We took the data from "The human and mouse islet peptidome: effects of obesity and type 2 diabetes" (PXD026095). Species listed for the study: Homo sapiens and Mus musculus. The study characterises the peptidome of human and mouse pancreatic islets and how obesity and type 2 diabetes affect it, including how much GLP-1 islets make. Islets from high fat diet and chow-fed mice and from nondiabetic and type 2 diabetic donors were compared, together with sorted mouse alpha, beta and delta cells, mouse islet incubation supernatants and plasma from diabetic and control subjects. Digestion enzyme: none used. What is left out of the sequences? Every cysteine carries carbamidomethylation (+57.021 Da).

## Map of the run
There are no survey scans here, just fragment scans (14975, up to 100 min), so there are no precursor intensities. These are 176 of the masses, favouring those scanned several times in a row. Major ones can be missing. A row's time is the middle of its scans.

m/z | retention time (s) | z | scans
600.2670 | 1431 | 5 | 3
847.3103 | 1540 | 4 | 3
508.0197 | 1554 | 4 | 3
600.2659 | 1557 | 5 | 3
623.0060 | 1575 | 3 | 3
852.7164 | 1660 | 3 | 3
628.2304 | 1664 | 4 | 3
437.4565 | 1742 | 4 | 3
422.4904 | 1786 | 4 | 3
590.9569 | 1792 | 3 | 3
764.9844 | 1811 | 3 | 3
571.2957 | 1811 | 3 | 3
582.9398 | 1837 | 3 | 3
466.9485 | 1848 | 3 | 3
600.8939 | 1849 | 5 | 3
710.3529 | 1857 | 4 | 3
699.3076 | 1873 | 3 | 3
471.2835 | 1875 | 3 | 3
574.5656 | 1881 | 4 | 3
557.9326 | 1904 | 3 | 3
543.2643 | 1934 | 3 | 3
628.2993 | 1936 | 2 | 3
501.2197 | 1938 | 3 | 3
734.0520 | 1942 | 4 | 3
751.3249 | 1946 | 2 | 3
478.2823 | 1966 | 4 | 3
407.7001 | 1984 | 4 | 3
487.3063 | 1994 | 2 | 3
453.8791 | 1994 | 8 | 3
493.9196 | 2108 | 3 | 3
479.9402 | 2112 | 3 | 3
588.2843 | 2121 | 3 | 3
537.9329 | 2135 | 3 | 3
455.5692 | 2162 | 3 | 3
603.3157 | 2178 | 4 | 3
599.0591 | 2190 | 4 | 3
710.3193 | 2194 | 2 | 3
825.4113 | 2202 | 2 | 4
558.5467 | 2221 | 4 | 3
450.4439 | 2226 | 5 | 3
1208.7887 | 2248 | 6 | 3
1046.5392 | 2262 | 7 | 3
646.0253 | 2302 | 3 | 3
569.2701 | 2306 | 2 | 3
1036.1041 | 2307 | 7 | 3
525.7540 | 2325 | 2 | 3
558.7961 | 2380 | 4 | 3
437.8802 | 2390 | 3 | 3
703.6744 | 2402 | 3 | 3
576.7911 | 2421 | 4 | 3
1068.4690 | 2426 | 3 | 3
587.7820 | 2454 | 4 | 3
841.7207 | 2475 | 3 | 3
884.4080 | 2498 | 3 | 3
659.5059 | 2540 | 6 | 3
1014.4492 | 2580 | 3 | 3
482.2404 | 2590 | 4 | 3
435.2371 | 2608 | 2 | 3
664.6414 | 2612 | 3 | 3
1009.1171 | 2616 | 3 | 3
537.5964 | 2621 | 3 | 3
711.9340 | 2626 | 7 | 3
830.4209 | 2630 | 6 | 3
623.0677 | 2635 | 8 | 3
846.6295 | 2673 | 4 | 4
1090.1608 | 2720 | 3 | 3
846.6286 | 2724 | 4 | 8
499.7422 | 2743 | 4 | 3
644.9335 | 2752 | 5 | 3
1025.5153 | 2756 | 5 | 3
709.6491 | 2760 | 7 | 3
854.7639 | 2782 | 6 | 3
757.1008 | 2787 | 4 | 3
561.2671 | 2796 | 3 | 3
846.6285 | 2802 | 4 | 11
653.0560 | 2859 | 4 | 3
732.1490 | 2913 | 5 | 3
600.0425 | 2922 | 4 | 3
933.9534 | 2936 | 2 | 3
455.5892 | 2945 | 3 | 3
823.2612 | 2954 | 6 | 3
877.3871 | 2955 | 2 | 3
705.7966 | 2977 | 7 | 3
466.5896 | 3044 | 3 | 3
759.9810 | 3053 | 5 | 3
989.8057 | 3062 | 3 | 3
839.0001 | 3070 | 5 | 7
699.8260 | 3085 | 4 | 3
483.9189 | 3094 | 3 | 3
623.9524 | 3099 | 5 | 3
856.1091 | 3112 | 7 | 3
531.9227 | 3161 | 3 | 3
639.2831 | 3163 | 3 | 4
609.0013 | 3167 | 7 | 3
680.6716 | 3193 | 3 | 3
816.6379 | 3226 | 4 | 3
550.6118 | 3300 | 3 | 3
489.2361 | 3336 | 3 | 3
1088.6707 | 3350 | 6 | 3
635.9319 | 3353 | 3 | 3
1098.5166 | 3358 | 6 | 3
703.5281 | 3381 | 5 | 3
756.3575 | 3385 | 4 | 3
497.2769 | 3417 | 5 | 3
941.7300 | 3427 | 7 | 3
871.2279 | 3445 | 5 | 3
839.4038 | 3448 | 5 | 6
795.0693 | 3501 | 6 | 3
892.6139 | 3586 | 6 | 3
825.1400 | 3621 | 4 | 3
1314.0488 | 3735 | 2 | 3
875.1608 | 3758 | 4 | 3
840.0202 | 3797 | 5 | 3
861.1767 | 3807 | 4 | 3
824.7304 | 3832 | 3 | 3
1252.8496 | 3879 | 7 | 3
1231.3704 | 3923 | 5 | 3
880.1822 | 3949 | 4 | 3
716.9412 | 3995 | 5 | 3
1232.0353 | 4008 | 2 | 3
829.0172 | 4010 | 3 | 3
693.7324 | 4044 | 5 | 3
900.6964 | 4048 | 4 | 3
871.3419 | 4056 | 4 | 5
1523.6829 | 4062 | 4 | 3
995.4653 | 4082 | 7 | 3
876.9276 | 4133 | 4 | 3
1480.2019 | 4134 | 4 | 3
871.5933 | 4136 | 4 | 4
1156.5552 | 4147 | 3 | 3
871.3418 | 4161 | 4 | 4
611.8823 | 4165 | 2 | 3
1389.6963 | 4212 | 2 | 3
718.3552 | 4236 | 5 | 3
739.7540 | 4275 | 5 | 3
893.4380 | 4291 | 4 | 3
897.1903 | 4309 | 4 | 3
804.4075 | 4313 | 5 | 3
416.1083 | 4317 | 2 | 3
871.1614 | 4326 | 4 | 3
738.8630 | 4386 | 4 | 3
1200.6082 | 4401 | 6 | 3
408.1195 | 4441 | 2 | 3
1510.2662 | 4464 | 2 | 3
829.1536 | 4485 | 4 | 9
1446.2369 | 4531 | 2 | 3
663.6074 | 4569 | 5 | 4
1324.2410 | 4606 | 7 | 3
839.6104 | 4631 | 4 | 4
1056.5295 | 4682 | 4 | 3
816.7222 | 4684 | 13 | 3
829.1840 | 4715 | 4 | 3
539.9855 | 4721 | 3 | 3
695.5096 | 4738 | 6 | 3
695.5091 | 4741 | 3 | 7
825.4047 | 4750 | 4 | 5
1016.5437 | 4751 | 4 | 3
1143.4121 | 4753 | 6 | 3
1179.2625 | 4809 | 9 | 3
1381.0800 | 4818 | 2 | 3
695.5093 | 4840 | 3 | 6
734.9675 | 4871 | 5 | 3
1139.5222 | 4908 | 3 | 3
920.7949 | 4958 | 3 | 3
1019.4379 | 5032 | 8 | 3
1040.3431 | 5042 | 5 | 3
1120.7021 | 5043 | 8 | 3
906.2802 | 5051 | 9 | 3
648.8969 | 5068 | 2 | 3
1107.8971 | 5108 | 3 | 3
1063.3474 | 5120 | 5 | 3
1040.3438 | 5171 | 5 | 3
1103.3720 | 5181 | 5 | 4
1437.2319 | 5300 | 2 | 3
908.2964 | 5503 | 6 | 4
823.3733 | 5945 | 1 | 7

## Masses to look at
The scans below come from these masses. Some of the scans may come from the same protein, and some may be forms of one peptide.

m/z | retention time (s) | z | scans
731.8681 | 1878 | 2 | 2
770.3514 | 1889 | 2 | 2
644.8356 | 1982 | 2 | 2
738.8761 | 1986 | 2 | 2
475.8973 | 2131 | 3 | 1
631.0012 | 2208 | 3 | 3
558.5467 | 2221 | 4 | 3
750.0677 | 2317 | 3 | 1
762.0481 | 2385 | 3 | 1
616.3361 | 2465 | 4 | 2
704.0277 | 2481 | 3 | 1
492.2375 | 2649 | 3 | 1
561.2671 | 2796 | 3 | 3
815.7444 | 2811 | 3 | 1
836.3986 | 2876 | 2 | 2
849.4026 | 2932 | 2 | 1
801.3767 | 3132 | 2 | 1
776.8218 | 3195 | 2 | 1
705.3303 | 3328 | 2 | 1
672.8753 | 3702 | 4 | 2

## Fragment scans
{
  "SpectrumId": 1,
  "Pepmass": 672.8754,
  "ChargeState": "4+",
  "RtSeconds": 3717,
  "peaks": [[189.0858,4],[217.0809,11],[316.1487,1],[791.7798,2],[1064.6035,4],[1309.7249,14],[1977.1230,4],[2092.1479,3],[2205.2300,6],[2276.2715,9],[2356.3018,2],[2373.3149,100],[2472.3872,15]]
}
Interpretation: SEVVRVQATGFNLLYEIISPRPSL (low)
From: Cadherin-related family member 4 (Cdhr4, H3BJZ2, Mus musculus), if the peptide is right
Fragment ions: 189.0858 = a2 | 217.0809 = b2 | 316.1487 = b3 | 2472.3872 = y22

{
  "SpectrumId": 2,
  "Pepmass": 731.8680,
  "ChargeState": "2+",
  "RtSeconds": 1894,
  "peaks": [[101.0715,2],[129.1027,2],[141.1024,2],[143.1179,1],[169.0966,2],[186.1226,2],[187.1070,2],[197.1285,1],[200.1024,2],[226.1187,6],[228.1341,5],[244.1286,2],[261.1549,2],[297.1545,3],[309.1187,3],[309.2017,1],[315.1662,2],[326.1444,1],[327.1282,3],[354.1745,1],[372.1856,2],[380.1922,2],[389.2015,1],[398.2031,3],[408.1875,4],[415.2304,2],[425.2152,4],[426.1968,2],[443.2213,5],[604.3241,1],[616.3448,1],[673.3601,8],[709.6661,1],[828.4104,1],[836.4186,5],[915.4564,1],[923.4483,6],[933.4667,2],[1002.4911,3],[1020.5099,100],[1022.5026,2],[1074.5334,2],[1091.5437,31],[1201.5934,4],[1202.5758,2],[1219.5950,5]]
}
Interpretation: GSVQAPSYGARPVSS (high)
From: Keratin, type I cytoskeletal 18 (KRT18, P05783, Homo sapiens) (or a close relative)
Fragment ions: 101.0715 = Q immonium | 141.1024 = int(AP-CO) | 169.0966 = int(AP) | 187.1070 = int(SV) | 197.1285 = int(PV) | 200.1024 = int(QA) | 226.1187 = b3-H2O | 228.1341 = int(VQ) | 244.1286 = b3 | 297.1545 = int(QAP) | 315.1662 = int(SVQ) | 354.1745 = b4-H2O | 372.1856 = b4 | 389.2015 = y4 | 415.2304 = a5 | 425.2152 = b5-H2O | 426.1968 = b5-NH3 | 443.2213 = b5 | 616.3448 = y6 | 673.3601 = y7 | 836.4186 = y8 | 923.4483 = y9 | 1002.4911 = y10-H2O | 1020.5099 = y10 | 1074.5334 = b11 | 1091.5437 = y11 | 1201.5934 = y12-H2O | 1202.5758 = y12-NH3 | 1219.5950 = y12

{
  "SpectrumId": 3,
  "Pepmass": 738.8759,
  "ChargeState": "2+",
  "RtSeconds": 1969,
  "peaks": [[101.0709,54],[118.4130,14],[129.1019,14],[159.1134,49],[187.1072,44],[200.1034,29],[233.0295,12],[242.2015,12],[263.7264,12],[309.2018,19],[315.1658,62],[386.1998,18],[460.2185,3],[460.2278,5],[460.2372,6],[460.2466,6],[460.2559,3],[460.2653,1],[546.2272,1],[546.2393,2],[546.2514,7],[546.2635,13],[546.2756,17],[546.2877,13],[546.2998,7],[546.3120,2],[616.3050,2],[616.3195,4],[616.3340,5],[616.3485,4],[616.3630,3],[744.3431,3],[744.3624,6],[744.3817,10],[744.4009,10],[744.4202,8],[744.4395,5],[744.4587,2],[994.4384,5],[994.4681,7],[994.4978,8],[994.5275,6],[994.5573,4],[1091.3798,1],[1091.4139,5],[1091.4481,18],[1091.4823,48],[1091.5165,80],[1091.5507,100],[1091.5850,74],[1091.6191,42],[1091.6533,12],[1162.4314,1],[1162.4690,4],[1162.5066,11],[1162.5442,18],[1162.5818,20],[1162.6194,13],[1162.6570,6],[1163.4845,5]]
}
Interpretation: SVQAPSYGARPVSSA (high)
From: Keratin, type I cytoskeletal 18 (KRT18, P05783, Homo sapiens) (or a close relative)
Fragment ions: 101.0709 = Q immonium | 159.1134 = a2 | 187.1072 = b2 | 315.1658 = b3 | 386.1998 = b4 | 460.2372 = y5 | 546.2756 = y11++ | 616.3485 = y6 | 744.4009 = y8 | 994.4978 = y10 | 1091.5507 = y11 | 1162.5818 = y12

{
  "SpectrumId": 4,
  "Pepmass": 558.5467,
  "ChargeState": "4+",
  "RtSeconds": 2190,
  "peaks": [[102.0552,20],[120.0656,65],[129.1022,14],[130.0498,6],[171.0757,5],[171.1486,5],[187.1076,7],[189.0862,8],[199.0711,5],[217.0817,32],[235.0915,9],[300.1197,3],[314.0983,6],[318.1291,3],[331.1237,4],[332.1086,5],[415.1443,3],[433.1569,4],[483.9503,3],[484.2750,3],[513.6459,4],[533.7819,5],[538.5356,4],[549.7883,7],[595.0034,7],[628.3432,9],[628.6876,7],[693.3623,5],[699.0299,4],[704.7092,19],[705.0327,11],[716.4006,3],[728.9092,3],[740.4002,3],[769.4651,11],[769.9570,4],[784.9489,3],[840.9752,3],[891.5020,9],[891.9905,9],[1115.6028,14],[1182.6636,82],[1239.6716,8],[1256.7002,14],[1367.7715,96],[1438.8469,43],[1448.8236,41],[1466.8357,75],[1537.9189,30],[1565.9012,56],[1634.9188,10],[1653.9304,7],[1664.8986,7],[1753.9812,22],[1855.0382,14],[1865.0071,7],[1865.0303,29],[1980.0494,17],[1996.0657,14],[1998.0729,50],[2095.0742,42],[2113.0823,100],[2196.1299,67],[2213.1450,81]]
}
Interpretation: [Gln->pyro-Glu]-QKTTTRRIVDGKVVSETNDT (fairly high)
From: Keratin, type I cytoskeletal 18 (KRT18, P05783, Homo sapiens) (or a close relative)
Fragment ions: 102.0552 = y1-H2O | 120.0656 = y1 | 187.1076 = int(VS) | 217.0817 = y2-H2O | 235.0915 = y2 | 300.1197 = int(SET-H2O) | 318.1291 = int(SET) | 331.1237 = y3-H2O | 332.1086 = y3-NH3 | 433.1569 = y4-NH3 | 628.3432 = b17+++ | 704.7092 = b19+++ | 891.5020 = b16++ | 1182.6636 = b10 | 1239.6716 = b11 | 1367.7715 = b12 | 1438.8469 = a13 | 1448.8236 = b13-H2O | 1466.8357 = b13 | 1537.9189 = a14 | 1565.9012 = b14 | 1634.9188 = b15-H2O | 1865.0303 = b17-H2O | 1980.0494 = b18-NH3 | 2095.0742 = b19-NH3

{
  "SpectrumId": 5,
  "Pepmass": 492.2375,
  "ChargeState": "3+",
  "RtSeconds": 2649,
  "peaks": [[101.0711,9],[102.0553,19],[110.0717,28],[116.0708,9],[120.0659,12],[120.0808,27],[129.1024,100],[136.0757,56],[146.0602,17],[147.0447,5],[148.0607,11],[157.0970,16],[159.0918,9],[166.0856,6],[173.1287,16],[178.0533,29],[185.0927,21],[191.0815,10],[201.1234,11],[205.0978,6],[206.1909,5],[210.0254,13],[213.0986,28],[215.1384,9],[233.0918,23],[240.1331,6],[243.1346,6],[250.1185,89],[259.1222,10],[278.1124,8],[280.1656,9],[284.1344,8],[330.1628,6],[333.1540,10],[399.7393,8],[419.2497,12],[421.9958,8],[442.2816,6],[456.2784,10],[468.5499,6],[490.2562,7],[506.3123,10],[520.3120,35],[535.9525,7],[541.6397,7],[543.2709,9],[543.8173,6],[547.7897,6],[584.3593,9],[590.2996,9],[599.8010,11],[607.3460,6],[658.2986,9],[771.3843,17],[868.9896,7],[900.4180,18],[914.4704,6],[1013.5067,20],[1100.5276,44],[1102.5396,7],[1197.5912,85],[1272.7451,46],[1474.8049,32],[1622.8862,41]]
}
Interpretation: NYPSLELDKMAHG (high)
From: Secretogranin-1 (CHGB, P05060, Homo sapiens)
Fragment ions: 102.0553 = E immonium | 110.0717 = H immonium | 136.0757 = Y immonium | 213.0986 = y2 | 250.1185 = a2 | 278.1124 = b2 | 284.1344 = y3 | 330.1628 = int(SLE) | 543.2709 = y5 | 590.2996 = y11-H2O++ | 658.2986 = y6 | 771.3843 = y7 | 900.4180 = y8 | 1013.5067 = y9 | 1100.5276 = y10 | 1197.5912 = y11

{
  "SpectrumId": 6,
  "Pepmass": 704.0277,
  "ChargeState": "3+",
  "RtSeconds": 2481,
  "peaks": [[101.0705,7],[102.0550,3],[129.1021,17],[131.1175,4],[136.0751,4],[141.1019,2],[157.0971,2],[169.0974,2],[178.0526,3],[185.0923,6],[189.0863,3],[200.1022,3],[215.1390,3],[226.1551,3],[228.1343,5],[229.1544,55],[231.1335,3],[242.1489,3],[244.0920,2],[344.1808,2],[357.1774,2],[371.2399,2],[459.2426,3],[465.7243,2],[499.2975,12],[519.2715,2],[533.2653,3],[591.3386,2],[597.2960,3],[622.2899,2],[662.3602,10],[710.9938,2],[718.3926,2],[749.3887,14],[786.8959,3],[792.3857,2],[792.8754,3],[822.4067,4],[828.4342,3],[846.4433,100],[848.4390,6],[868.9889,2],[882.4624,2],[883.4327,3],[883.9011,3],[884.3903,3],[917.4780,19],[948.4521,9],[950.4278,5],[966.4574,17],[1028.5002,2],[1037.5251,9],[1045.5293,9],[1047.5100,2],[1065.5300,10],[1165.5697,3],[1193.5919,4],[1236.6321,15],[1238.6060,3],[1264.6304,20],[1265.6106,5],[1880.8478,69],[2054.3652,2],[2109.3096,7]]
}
Interpretation: STNYRSLGSVQAPSYGARPV (high)
From: Keratin, type I cytoskeletal 18 (KRT18, P05783, Homo sapiens) (or a close relative)
Fragment ions: 101.0705 = Q immonium | 136.0751 = Y immonium | 141.1019 = int(AP-CO) | 157.0971 = int(PS-CO) | 169.0974 = int(AP) | 185.0923 = int(PS) | 189.0863 = b2 | 200.1022 = int(QA) | 215.1390 = y2 | 228.1343 = int(VQ) | 371.2399 = y3 | 459.2426 = y9++ | 499.2975 = y5 | 533.2653 = b10++ | 597.2960 = b11++ | 622.2899 = b5 | 662.3602 = y6 | 749.3887 = y7 | 822.4067 = b7 | 828.4342 = y8-H2O | 846.4433 = y8 | 917.4780 = y9 | 948.4521 = b9-H2O | 966.4574 = b9 | 1028.5002 = y10-NH3 | 1045.5293 = y10 | 1047.5100 = b10-H2O | 1065.5300 = b10 | 1193.5919 = b11 | 1236.6321 = a12 | 1264.6304 = b12

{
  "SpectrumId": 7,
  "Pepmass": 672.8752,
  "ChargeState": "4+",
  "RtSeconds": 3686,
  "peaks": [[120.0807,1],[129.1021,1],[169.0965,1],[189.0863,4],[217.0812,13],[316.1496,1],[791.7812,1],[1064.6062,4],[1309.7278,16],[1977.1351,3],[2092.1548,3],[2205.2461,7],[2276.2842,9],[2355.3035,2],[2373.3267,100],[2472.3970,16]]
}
Interpretation: SEVVRVQATGFNLLYEIISPRPSL (low)
From: Cadherin-related family member 4 (Cdhr4, H3BJZ2, Mus musculus), if the peptide is right
Fragment ions: 120.0807 = F immonium | 189.0863 = a2 | 217.0812 = b2 | 316.1496 = b3 | 791.7812 = b21+++ | 2355.3035 = b21-H2O | 2373.3267 = b21 | 2472.3970 = y22

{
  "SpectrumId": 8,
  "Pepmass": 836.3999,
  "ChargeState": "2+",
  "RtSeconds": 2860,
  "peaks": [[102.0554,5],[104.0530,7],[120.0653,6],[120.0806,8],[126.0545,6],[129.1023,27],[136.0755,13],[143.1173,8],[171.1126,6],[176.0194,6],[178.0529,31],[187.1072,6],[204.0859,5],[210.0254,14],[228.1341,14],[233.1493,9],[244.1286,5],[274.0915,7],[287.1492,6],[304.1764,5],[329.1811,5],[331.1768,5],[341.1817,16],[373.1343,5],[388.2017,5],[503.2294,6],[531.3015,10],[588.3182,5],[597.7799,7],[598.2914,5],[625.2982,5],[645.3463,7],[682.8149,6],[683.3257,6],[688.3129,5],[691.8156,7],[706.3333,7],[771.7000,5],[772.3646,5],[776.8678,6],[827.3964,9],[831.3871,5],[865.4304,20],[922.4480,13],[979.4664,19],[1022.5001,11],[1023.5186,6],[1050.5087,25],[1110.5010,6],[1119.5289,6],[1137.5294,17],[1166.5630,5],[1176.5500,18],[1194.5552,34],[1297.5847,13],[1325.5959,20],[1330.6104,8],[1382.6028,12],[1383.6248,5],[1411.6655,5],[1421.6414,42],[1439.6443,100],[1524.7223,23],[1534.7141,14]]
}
Interpretation: FRGGLGGGYGGASGMGGIT (high)
From: Keratin, type II cytoskeletal 8 (KRT8, P05787, Homo sapiens) (or a close relative)
Fragment ions: 102.0554 = y1-H2O | 104.0530 = M immonium | 120.0653 = y1 | 120.0806 = F immonium | 136.0755 = Y immonium | 143.1173 = int(GL-CO) | 171.1126 = int(GL) | 228.1341 = int(GGL) | 233.1493 = y2 | 287.1492 = b2-NH3 | 304.1764 = b2 | 329.1811 = y4-H2O | 531.3015 = b5 | 588.3182 = b6 | 597.7799 = b14++ | 645.3463 = b7 | 682.8149 = b16-H2O++ | 691.8156 = b16++ | 776.8678 = b18++ | 827.3964 = prec-H2O++ | 865.4304 = b9 | 922.4480 = b10 | 979.4664 = b11 | 1050.5087 = b12 | 1119.5289 = b13-H2O | 1137.5294 = b13 | 1166.5630 = a14 | 1176.5500 = b14-H2O | 1194.5552 = b14 | 1325.5959 = b15 | 1382.6028 = b16 | 1421.6414 = b17-H2O | 1439.6443 = b17 | 1524.7223 = y18 | 1534.7141 = b18-H2O

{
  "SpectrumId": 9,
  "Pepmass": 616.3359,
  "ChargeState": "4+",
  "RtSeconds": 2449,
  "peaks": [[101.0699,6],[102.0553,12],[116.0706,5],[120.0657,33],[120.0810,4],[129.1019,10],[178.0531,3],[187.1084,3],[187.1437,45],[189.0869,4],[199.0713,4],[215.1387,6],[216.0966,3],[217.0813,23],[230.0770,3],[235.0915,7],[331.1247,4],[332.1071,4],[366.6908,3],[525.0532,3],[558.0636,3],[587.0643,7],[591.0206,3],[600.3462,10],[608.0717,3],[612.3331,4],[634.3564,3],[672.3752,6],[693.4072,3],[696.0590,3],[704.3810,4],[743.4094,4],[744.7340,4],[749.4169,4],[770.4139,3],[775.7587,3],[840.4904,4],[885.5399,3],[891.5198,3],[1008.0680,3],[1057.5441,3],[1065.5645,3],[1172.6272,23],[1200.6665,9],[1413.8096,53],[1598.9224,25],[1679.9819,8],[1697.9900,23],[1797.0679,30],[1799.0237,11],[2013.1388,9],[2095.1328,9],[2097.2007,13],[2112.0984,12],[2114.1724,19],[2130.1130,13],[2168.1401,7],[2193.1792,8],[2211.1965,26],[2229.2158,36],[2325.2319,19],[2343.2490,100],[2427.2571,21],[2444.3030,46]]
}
Compared with scan 4, this peptide measures about 231.16 Da heavier. Recurring here: scan 4's y1 and y2. Moved by the same mass: scan 4's b10 to 1413.8096 (b12 here), b12 to 1598.9224 (b14 here), b13 to 1697.9900 (b15 here), b14 to 1797.0679 (b16 here).
Interpretation: TIQKTTTRRIVDGKVVSETNDT (fairly high)
From: Keratin, type I cytoskeletal 18 (KRT18, P05783, Homo sapiens) (or a close relative)
Fragment ions: 101.0699 = Q immonium | 102.0553 = y1-H2O | 120.0657 = y1 | 187.1084 = int(VS) | 187.1437 = a2 | 215.1387 = b2 | 216.0966 = int(TN) | 217.0813 = y2-H2O | 230.0770 = int(ND) | 235.0915 = y2 | 331.1247 = y3-H2O | 332.1071 = y3-NH3 | 743.4094 = b20+++ | 840.4904 = b15-H2O++ | 1172.6272 = y21-NH3++ | 1413.8096 = b12 | 1598.9224 = b14 | 1679.9819 = b15-H2O | 1697.9900 = b15 | 1797.0679 = b16 | 2013.1388 = b18 | 2114.1724 = b19 | 2211.1965 = b20-NH3 | 2325.2319 = b21-H2O | 2343.2490 = b21

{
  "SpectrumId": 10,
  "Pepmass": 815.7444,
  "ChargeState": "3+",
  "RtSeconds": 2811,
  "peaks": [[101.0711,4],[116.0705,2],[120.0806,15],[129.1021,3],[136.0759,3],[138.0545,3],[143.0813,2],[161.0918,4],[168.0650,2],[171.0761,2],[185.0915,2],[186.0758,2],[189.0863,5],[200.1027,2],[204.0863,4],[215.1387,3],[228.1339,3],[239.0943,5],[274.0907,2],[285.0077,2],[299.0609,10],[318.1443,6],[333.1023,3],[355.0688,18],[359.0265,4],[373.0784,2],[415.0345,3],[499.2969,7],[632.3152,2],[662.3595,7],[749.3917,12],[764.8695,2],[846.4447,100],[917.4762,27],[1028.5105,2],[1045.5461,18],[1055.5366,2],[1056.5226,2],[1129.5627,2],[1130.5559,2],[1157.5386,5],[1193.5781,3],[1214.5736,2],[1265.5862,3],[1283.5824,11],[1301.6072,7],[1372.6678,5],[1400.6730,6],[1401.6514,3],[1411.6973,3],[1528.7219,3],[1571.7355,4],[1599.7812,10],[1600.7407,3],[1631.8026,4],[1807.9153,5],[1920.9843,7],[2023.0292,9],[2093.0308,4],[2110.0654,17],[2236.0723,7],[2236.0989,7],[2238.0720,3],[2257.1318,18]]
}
Compared with scan 6, the neutral mass is about 335.15 Da heavier. Recurring here: that scan's b2, y2, y5, y6, y7, y8, y9 and y10. Moved by the same mass, divided by the ion's charge: scan 6's b9 to 1301.6072 (b12 here), b10 to 1400.6730 (b13 here), b11 to 1528.7219 (b14 here), b11++ to 764.8695 (b14++ here), b12 to 1599.7812 (b15 here).
Interpretation: STFSTNYRSLGSVQAPSYGARPV (high)
From: Keratin, type I cytoskeletal 18 (KRT18, P05783, Homo sapiens) (or a close relative)
Fragment ions: 101.0711 = Q immonium | 120.0806 = F immonium | 136.0759 = Y immonium | 161.0918 = a2 | 171.0761 = b2-H2O | 185.0915 = int(PS) | 189.0863 = b2 | 200.1027 = int(QA) | 215.1387 = y2 | 228.1339 = int(VQ) | 318.1443 = b3-H2O | 499.2969 = y5 | 632.3152 = int(PSYGAR) | 662.3595 = y6 | 749.3917 = y7 | 764.8695 = b14++ | 846.4447 = y8 | 917.4762 = y9 | 1028.5105 = y10-NH3 | 1045.5461 = y10 | 1055.5366 = y20++ | 1214.5736 = b11 | 1283.5824 = b12-H2O | 1301.6072 = b12 | 1400.6730 = b13 | 1528.7219 = b14 | 1599.7812 = b15 | 2023.0292 = y19 | 2093.0308 = y20-NH3 | 2110.0654 = y20 | 2257.1318 = y21

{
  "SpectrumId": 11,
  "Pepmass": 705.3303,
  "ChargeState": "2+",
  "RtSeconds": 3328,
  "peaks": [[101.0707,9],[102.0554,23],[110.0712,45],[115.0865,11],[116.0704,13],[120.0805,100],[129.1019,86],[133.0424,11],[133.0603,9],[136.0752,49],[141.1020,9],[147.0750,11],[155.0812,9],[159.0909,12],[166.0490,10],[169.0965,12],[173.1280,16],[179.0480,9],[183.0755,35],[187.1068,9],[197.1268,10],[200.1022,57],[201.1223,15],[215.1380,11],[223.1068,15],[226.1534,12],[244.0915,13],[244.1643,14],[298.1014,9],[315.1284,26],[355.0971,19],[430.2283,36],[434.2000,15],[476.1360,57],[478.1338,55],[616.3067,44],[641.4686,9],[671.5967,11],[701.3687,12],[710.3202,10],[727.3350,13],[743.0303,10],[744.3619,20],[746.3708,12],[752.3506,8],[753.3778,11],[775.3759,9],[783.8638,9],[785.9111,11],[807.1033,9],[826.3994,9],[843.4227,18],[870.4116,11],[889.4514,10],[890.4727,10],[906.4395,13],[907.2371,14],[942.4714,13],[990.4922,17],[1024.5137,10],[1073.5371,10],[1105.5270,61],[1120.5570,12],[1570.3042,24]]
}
Interpretation: no confident match

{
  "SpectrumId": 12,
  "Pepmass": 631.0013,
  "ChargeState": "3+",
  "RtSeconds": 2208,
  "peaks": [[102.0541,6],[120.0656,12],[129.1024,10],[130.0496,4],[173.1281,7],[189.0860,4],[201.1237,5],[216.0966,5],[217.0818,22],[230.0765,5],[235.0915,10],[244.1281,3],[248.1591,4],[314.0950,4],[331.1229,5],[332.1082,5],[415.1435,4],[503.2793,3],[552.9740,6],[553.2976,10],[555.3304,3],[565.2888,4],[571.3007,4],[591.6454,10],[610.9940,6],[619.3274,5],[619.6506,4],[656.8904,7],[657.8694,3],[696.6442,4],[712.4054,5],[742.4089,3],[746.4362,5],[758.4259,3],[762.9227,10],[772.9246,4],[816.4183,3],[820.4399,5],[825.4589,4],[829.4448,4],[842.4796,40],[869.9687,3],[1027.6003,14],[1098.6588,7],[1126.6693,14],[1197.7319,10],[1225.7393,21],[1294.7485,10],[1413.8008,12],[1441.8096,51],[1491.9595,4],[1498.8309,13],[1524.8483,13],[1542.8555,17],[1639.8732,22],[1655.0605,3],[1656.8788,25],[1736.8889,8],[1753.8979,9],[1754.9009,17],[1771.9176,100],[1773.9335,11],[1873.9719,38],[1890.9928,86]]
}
Compared with scan 9, this peptide measures about 571.33 Da lighter. The peaks in common include scan 9's y1 and y2. Shifted by that mass: that scan's b12 to 842.4796 (b7 here), b14 to 1027.6003 (b9 here), b15 to 1126.6693 (b10 here), b16 to 1225.7393 (b11 here), b18 to 1441.8096 (b13 here).
Interpretation: TTRRIVDGKVVSETNDT (high)
From: Keratin, type I cytoskeletal 18 (KRT18, P05783, Homo sapiens) (or a close relative)
Fragment ions: 102.0541 = y1-H2O | 120.0656 = y1 | 216.0966 = int(TN) | 217.0818 = y2-H2O | 230.0765 = int(ND) | 235.0915 = y2 | 331.1229 = y3-H2O | 332.1082 = y3-NH3 | 555.3304 = b10-NH3++ | 656.8904 = b12++ | 712.4054 = b13-H2O++ | 762.9227 = b14-H2O++ | 820.4399 = b15-NH3++ | 825.4589 = b7-NH3 | 842.4796 = b7 | 1027.6003 = b9 | 1126.6693 = b10 | 1225.7393 = b11 | 1294.7485 = b12-H2O | 1441.8096 = b13 | 1524.8483 = b14-H2O | 1542.8555 = b14 | 1639.8732 = b15-NH3 | 1656.8788 = b15 | 1753.8979 = b16-H2O | 1754.9009 = b16-NH3 | 1771.9176 = b16 | 1890.9928 = prec

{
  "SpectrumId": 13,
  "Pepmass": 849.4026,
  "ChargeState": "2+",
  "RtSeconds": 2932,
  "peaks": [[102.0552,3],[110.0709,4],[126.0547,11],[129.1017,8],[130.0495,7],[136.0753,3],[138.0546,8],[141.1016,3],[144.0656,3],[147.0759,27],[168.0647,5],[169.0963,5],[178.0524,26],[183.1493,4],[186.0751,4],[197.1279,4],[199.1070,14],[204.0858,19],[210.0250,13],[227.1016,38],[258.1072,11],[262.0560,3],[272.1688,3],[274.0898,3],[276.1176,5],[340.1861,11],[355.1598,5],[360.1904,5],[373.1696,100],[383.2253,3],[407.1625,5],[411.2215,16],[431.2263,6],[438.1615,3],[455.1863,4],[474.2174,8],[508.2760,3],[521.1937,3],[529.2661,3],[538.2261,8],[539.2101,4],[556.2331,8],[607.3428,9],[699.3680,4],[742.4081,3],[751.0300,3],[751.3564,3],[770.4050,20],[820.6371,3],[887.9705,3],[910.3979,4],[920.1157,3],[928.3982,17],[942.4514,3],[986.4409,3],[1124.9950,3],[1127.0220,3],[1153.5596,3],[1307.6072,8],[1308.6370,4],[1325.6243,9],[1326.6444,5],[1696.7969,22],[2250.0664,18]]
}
Interpretation: APLEPVYPGDNATPEQ (high)
From: Pancreatic polypeptide prohormone (PPY, P01298, Homo sapiens)
Fragment ions: 102.0552 = E immonium | 130.0495 = y1-NH3 | 136.0753 = Y immonium | 141.1016 = a2 | 147.0759 = y1 | 169.0963 = b2 | 197.1279 = int(PV) | 199.1070 = int(TP) | 227.1016 = int(EP) | 258.1072 = y2-H2O | 276.1176 = y2 | 340.1861 = int(PLE) | 355.1598 = y3-H2O | 360.1904 = int(PVY) | 373.1696 = y3 | 383.2253 = a4 | 411.2215 = b4 | 455.1863 = int(PGDNA) | 474.2174 = y4 | 508.2760 = b5 | 556.2331 = int(PGDNAT) | 607.3428 = b6 | 699.3680 = int(PLEPVY) | 742.4081 = a7 | 770.4050 = b7 | 928.3982 = y9 | 1325.6243 = b13

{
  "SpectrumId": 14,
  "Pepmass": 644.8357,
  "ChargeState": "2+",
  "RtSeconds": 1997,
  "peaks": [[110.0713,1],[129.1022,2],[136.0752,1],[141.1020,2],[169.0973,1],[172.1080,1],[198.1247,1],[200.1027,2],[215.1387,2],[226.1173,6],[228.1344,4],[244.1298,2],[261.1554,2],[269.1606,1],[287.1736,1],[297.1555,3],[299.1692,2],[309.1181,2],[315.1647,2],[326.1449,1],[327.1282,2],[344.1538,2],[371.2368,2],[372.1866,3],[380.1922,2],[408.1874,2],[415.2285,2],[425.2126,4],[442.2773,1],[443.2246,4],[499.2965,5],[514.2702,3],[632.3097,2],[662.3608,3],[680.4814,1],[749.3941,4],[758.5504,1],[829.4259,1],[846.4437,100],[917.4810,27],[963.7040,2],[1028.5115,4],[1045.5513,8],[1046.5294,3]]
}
Relative to scan 2, this peptide measures about 174.06 Da lighter. Recurring here: that scan's b3, b4 and b5. Shifted by that mass: that scan's y4 to 215.1387 (y2 here), y6 to 442.2773 (y4 here), y7 to 499.2965 (y5 here), y8 to 662.3608 (y6 here), y9 to 749.3941 (y7 here).
Interpretation: GSVQAPSYGARPV (high)
From: Keratin, type I cytoskeletal 18 (KRT18, P05783, Homo sapiens) (or a close relative)
Fragment ions: 136.0752 = Y immonium | 141.1020 = int(AP-CO) | 169.0973 = int(AP) | 172.1080 = int(QA-CO) | 200.1027 = int(QA) | 215.1387 = y2 | 226.1173 = b3-H2O | 228.1344 = int(VQ) | 244.1298 = b3 | 297.1555 = int(QAP) | 299.1692 = int(VQA) | 315.1647 = int(SVQ) | 371.2368 = y3 | 372.1866 = b4 | 415.2285 = a5 | 425.2126 = b5-H2O | 442.2773 = y4 | 443.2246 = b5 | 499.2965 = y5 | 514.2702 = y10-H2O++ | 632.3097 = int(PSYGAR) | 662.3608 = y6 | 749.3941 = y7 | 829.4259 = y8-NH3 | 846.4437 = y8 | 917.4810 = y9 | 1028.5115 = y10-NH3 | 1045.5513 = y10

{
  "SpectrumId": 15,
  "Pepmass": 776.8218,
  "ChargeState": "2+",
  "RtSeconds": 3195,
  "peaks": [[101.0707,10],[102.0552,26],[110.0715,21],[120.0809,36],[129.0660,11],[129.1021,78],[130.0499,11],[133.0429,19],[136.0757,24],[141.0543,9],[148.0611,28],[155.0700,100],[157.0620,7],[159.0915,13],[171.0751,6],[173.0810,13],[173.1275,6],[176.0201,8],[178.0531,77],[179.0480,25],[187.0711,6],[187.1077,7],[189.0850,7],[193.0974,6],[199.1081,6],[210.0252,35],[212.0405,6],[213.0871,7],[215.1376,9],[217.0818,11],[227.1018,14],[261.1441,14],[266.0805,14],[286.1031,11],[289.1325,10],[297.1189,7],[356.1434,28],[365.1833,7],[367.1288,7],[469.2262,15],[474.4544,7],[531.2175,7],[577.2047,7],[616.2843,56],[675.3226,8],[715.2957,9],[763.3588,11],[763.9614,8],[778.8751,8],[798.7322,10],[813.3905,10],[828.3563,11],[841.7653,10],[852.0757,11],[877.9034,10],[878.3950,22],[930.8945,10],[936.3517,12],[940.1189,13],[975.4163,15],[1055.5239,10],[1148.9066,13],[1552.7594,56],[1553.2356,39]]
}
Interpretation: unknown

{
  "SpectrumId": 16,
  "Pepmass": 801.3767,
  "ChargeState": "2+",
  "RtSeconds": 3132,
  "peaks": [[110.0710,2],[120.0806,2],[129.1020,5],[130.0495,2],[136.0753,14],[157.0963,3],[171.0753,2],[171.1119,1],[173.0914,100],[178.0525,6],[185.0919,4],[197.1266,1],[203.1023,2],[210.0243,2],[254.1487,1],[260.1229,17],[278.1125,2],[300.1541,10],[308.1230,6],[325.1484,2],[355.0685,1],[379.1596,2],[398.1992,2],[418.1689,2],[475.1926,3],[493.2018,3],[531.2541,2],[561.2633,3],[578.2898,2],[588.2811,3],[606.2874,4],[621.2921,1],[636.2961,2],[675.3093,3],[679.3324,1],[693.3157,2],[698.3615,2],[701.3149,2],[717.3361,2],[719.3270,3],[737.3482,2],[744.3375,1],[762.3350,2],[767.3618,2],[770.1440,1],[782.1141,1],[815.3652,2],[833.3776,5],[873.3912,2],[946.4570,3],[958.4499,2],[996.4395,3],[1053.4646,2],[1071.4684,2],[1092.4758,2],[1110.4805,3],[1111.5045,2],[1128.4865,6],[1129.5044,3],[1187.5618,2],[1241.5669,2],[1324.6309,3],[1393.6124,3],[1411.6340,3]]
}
Interpretation: SGYAGGLSSAYGGLTSPG (high)
From: Keratin, type II cytoskeletal 8 (KRT8, P05787, Homo sapiens) (or a close relative)
Fragment ions: 136.0753 = Y immonium | 157.0963 = int(SP-CO) | 171.1119 = int(GL) | 173.0914 = y2 | 185.0919 = int(SP) | 260.1229 = y3 | 278.1125 = int(YGG) | 308.1230 = b3 | 379.1596 = b4 | 418.1689 = b5-H2O | 475.1926 = b6-H2O | 493.2018 = b6 | 578.2898 = a7 | 606.2874 = b7 | 675.3093 = b8-H2O | 693.3157 = b8 | 762.3350 = b9-H2O | 833.3776 = b10-H2O | 996.4395 = b11-H2O | 1053.4646 = b12-H2O | 1071.4684 = b12 | 1110.4805 = b13-H2O | 1128.4865 = b13 | 1241.5669 = b14 | 1411.6340 = b16-H2O

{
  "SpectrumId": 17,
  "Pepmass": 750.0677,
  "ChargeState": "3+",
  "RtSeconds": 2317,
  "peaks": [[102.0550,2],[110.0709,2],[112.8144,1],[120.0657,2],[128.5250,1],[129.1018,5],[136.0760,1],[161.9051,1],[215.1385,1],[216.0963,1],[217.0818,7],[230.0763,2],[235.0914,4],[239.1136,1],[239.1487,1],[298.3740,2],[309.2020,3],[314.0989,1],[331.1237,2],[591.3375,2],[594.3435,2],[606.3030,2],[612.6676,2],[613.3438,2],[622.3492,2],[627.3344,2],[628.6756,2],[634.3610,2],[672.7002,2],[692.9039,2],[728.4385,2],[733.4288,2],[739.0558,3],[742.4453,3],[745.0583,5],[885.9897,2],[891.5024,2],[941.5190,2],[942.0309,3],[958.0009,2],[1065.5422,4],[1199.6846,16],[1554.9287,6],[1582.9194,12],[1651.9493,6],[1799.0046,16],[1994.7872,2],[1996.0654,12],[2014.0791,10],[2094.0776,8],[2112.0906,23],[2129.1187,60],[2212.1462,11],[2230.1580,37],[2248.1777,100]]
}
Relative to scan 4, the neutral mass is about 17.02 Da heavier. The peaks in common include that scan's y1 and y2. Moved by the same mass: that scan's b10 to 1199.6846, b14 to 1582.9194.
Interpretation: QKTTTRRIVDGKVVSETNDT (fairly high)
From: Keratin, type I cytoskeletal 18 (KRT18, P05783, Homo sapiens) (or a close relative)
Fragment ions: 102.0550 = y1-H2O | 120.0657 = y1 | 216.0963 = int(TN) | 217.0818 = y2-H2O | 230.0763 = int(ND) | 235.0914 = y2 | 239.1487 = b2-H2O | 331.1237 = y3-H2O | 591.3375 = b10-H2O++ | 692.9039 = b12++ | 733.4288 = b13-H2O++ | 742.4453 = b13++ | 891.5024 = b16-NH3++ | 941.5190 = b17-H2O++ | 942.0309 = b17-NH3++ | 1199.6846 = b10 | 1554.9287 = a14 | 1582.9194 = b14 | 1651.9493 = b15-H2O | 1799.0046 = b16 | 1996.0654 = b18-H2O | 2014.0791 = b18 | 2112.0906 = b19-NH3 | 2129.1187 = b19 | 2248.1777 = prec

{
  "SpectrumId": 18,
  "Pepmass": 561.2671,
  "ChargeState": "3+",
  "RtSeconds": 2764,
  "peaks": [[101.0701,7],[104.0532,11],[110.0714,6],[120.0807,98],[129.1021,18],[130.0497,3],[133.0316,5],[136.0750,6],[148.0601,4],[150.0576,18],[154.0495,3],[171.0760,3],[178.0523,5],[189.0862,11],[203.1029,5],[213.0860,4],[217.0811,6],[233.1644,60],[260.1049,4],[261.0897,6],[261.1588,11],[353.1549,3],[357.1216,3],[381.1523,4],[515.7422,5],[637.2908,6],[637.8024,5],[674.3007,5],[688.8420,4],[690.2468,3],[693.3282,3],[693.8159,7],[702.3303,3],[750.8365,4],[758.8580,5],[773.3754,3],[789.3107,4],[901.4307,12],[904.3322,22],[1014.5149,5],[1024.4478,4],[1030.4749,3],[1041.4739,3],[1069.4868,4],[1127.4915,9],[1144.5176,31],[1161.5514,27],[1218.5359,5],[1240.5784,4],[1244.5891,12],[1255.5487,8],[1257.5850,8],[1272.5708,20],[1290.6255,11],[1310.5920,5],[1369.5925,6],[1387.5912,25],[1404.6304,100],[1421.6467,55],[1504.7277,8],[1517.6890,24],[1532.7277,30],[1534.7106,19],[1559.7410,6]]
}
Interpretation: FLGEGHHRVQENQM (fairly high)
From: Secretogranin-1 (CHGB, P05060, Homo sapiens)
Fragment ions: 101.0701 = Q immonium | 104.0532 = M immonium | 110.0714 = H immonium | 120.0807 = F immonium | 150.0576 = y1 | 233.1644 = a2 | 260.1049 = y2-H2O | 261.0897 = y2-NH3 | 261.1588 = b2 | 381.1523 = int(GEGH) | 758.8580 = y13-H2O++ | 1218.5359 = y10-NH3 | 1290.6255 = b11 | 1504.7277 = a13 | 1517.6890 = y13-NH3 | 1532.7277 = b13 | 1534.7106 = y13

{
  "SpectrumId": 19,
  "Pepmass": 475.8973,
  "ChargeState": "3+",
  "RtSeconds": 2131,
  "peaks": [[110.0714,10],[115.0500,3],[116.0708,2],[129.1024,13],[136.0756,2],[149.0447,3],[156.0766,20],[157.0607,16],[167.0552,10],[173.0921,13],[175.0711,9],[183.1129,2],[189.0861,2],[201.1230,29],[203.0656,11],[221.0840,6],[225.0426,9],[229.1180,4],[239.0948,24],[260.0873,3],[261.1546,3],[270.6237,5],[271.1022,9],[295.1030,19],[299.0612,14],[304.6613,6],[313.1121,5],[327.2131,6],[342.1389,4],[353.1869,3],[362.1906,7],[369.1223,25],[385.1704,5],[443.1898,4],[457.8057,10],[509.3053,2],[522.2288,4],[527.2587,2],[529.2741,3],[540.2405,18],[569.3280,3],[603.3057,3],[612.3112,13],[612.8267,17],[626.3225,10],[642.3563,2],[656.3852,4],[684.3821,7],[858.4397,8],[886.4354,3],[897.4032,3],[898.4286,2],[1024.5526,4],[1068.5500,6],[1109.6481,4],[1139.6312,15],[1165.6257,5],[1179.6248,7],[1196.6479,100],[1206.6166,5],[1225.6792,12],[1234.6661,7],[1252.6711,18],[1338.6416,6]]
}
Interpretation: SDGLRPPYPTADH (high)
From: Junction plakoglobin (JUP, P14923, Homo sapiens)
Fragment ions: 110.0714 = H immonium | 136.0756 = Y immonium | 156.0766 = y1 | 175.0711 = a2 | 203.0656 = b2 | 260.0873 = b3 | 270.6237 = y5++ | 271.1022 = y2 | 304.6613 = b6-H2O++ | 327.2131 = int(GLR) | 342.1389 = y3 | 353.1869 = b7-H2O++ | 362.1906 = b7++ | 385.1704 = int(PTAD) | 443.1898 = y4 | 522.2288 = y5-H2O | 527.2587 = y9++ | 529.2741 = b5 | 540.2405 = y5 | 603.3057 = y11-H2O++ | 612.3112 = y11++ | 626.3225 = b6 | 858.4397 = a8 | 886.4354 = b8 | 897.4032 = y8 | 1338.6416 = y12

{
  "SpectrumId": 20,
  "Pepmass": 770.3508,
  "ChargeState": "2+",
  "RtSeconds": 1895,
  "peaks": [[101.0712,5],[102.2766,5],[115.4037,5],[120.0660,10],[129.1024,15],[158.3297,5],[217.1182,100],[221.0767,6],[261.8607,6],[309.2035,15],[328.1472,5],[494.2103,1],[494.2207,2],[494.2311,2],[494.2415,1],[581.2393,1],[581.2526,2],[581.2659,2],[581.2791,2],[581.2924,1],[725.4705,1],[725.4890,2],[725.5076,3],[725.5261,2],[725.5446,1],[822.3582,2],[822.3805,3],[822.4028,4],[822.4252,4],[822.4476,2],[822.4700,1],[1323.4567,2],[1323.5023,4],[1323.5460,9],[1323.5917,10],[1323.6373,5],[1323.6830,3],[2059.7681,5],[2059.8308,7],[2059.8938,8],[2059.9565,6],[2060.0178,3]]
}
Interpretation: HVQESLQDEGAEPT (fairly high)
From: Ezrin (EZR, P15311, Homo sapiens)
Fragment ions: 101.0712 = Q immonium | 120.0660 = y1 | 217.1182 = y2 | 328.1472 = y3-H2O | 494.2311 = b4 | 581.2659 = b5 | 822.4028 = b7 | 1323.5917 = b12

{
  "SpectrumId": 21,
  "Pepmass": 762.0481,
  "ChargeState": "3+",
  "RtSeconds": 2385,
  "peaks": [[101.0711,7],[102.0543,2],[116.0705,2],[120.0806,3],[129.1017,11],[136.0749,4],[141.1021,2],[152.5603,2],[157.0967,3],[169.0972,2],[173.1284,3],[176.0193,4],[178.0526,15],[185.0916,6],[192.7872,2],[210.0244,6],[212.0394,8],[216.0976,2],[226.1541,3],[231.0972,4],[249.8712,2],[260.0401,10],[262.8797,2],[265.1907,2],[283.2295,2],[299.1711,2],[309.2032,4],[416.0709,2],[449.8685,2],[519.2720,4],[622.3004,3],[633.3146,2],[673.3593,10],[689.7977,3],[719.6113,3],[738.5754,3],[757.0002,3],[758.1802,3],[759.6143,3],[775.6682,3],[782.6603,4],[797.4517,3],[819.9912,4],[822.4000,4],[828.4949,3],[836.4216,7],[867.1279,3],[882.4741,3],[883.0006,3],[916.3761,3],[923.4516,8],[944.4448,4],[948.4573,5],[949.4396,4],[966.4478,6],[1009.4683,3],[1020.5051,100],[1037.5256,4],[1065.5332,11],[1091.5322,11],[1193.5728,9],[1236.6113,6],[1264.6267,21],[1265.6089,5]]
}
Compared with scan 6, the neutral mass is about 174.06 Da heavier. Shared peaks include scan 6's b5, b7, b9, b10, b11 and b12. Shifted by that mass: that scan's y5 to 673.3593 (y7 here), y6 to 836.4216 (y8 here), y7 to 923.4516 (y9 here), y8 to 1020.5051 (y10 here), y9 to 1091.5322 (y11 here).
Interpretation: STNYRSLGSVQAPSYGARPVSS (fairly high)
From: Keratin, type I cytoskeletal 18 (KRT18, P05783, Homo sapiens) (or a close relative)
Fragment ions: 101.0711 = Q immonium | 136.0749 = Y immonium | 141.1021 = int(AP-CO) | 157.0967 = int(PS-CO) | 169.0972 = int(AP) | 185.0916 = int(PS) | 216.0976 = int(TN) | 299.1711 = int(VQA) | 622.3004 = b5 | 673.3593 = y7 | 822.4000 = b7 | 836.4216 = y8 | 923.4516 = y9 | 948.4573 = b18++ | 949.4396 = b9-NH3 | 966.4478 = b9 | 1020.5051 = y10 | 1037.5256 = b20-H2O++ | 1065.5332 = b10 | 1091.5322 = y11 | 1193.5728 = b11 | 1264.6267 = b12

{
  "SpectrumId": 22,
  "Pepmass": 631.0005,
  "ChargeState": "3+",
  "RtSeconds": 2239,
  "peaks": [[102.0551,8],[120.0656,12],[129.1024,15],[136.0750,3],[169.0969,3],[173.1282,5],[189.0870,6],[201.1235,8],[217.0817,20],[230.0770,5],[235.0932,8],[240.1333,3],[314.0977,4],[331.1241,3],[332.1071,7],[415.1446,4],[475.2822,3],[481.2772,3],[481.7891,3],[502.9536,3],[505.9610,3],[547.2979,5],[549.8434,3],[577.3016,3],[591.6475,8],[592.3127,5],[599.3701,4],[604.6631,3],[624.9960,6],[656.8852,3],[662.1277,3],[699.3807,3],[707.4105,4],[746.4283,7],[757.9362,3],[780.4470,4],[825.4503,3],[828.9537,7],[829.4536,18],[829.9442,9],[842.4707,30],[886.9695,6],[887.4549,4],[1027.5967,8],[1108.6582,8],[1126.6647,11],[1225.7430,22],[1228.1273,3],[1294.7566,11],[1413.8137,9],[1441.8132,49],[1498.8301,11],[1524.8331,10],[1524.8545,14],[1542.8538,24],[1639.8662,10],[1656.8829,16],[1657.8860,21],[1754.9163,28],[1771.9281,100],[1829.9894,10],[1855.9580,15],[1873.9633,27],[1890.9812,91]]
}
Same precursor as scan 12. Shared peaks include scan 12's b11, b12++, b13, b14, b15, b16, y1 and y2.
Interpretation: TTRRIVDGKVVSETNDT (high)
From: Keratin, type I cytoskeletal 18 (KRT18, P05783, Homo sapiens) (or a close relative)
Fragment ions: 102.0551 = y1-H2O | 120.0656 = y1 | 217.0817 = y2-H2O | 230.0770 = int(ND) | 235.0932 = y2 | 331.1241 = y3-H2O | 332.1071 = y3-NH3 | 624.9960 = prec-H2O+++ | 656.8852 = b12++ | 825.4503 = b7-NH3 | 828.9537 = b15++ | 842.4707 = b7 | 886.9695 = y16-NH3++ | 1027.5967 = b9 | 1108.6582 = b10-H2O | 1126.6647 = b10 | 1225.7430 = b11 | 1294.7566 = b12-H2O | 1413.8137 = a13 | 1441.8132 = b13 | 1524.8545 = b14-H2O | 1542.8538 = b14 | 1639.8662 = b15-NH3 | 1656.8829 = b15 | 1657.8860 = b15 isotope | 1754.9163 = b16-NH3 | 1771.9281 = b16 | 1890.9812 = prec

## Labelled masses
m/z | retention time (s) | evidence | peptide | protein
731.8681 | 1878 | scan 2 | GSVQAPSYGARPVSS | KRT18 (or a close relative)
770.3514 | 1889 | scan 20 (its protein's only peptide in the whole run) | HVQESLQDEGAEPT | EZR (rests on one peptide)
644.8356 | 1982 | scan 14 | GSVQAPSYGARPV | KRT18 (or a close relative)
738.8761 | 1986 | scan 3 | SVQAPSYGARPVSSA | KRT18 (or a close relative)
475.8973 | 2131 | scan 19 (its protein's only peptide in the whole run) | SDGLRPPYPTADH | JUP (rests on one peptide)
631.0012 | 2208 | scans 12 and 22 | TTRRIVDGKVVSETNDT | KRT18 (or a close relative)
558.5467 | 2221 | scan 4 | [Gln->pyro-Glu]-QKTTTRRIVDGKVVSETNDT | KRT18 (or a close relative)
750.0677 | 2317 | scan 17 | QKTTTRRIVDGKVVSETNDT | KRT18 (or a close relative)
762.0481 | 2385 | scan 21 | STNYRSLGSVQAPSYGARPVSS | KRT18 (or a close relative)
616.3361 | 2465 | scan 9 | TIQKTTTRRIVDGKVVSETNDT | KRT18 (or a close relative)
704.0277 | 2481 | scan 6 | STNYRSLGSVQAPSYGARPV | KRT18 (or a close relative)
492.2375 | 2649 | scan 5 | NYPSLELDKMAHG | CHGB
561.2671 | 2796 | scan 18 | FLGEGHHRVQENQM | CHGB
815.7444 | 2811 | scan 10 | STFSTNYRSLGSVQAPSYGARPV | KRT18 (or a close relative)
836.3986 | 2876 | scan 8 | FRGGLGGGYGGASGMGGIT | KRT8 (or a close relative)
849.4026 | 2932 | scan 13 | APLEPVYPGDNATPEQ | PPY
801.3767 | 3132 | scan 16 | SGYAGGLSSAYGGLTSPG | KRT8 (or a close relative)
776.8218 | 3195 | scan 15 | unlabelled | -
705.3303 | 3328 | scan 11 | unlabelled | -
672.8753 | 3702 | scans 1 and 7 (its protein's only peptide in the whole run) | SEVVRVQATGFNLLYEIISPRPSL (uncertain) | Cdhr4, if the peptide is right (rests on one peptide)

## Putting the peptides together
- Scans 2, 3, 4, 6, 9, 10, 12, 14, 17, 21 and 22: 9 peptides of Keratin, type I cytoskeletal 18 (KRT18, P05783, Homo sapiens). These scans cover residues 7-32 and 404-425 of its 430 residues.
- Scans 5 and 18: 2 peptides of Secretogranin-1 (CHGB, P05060, Homo sapiens). These scans cover residues 388-400 and 440-453 of its 677 residues.
- Scans 8 and 16: 2 peptides of Keratin, type II cytoskeletal 8 (KRT8, P05787, Homo sapiens). These scans cover residues 46-64 and 417-434 of its 483 residues.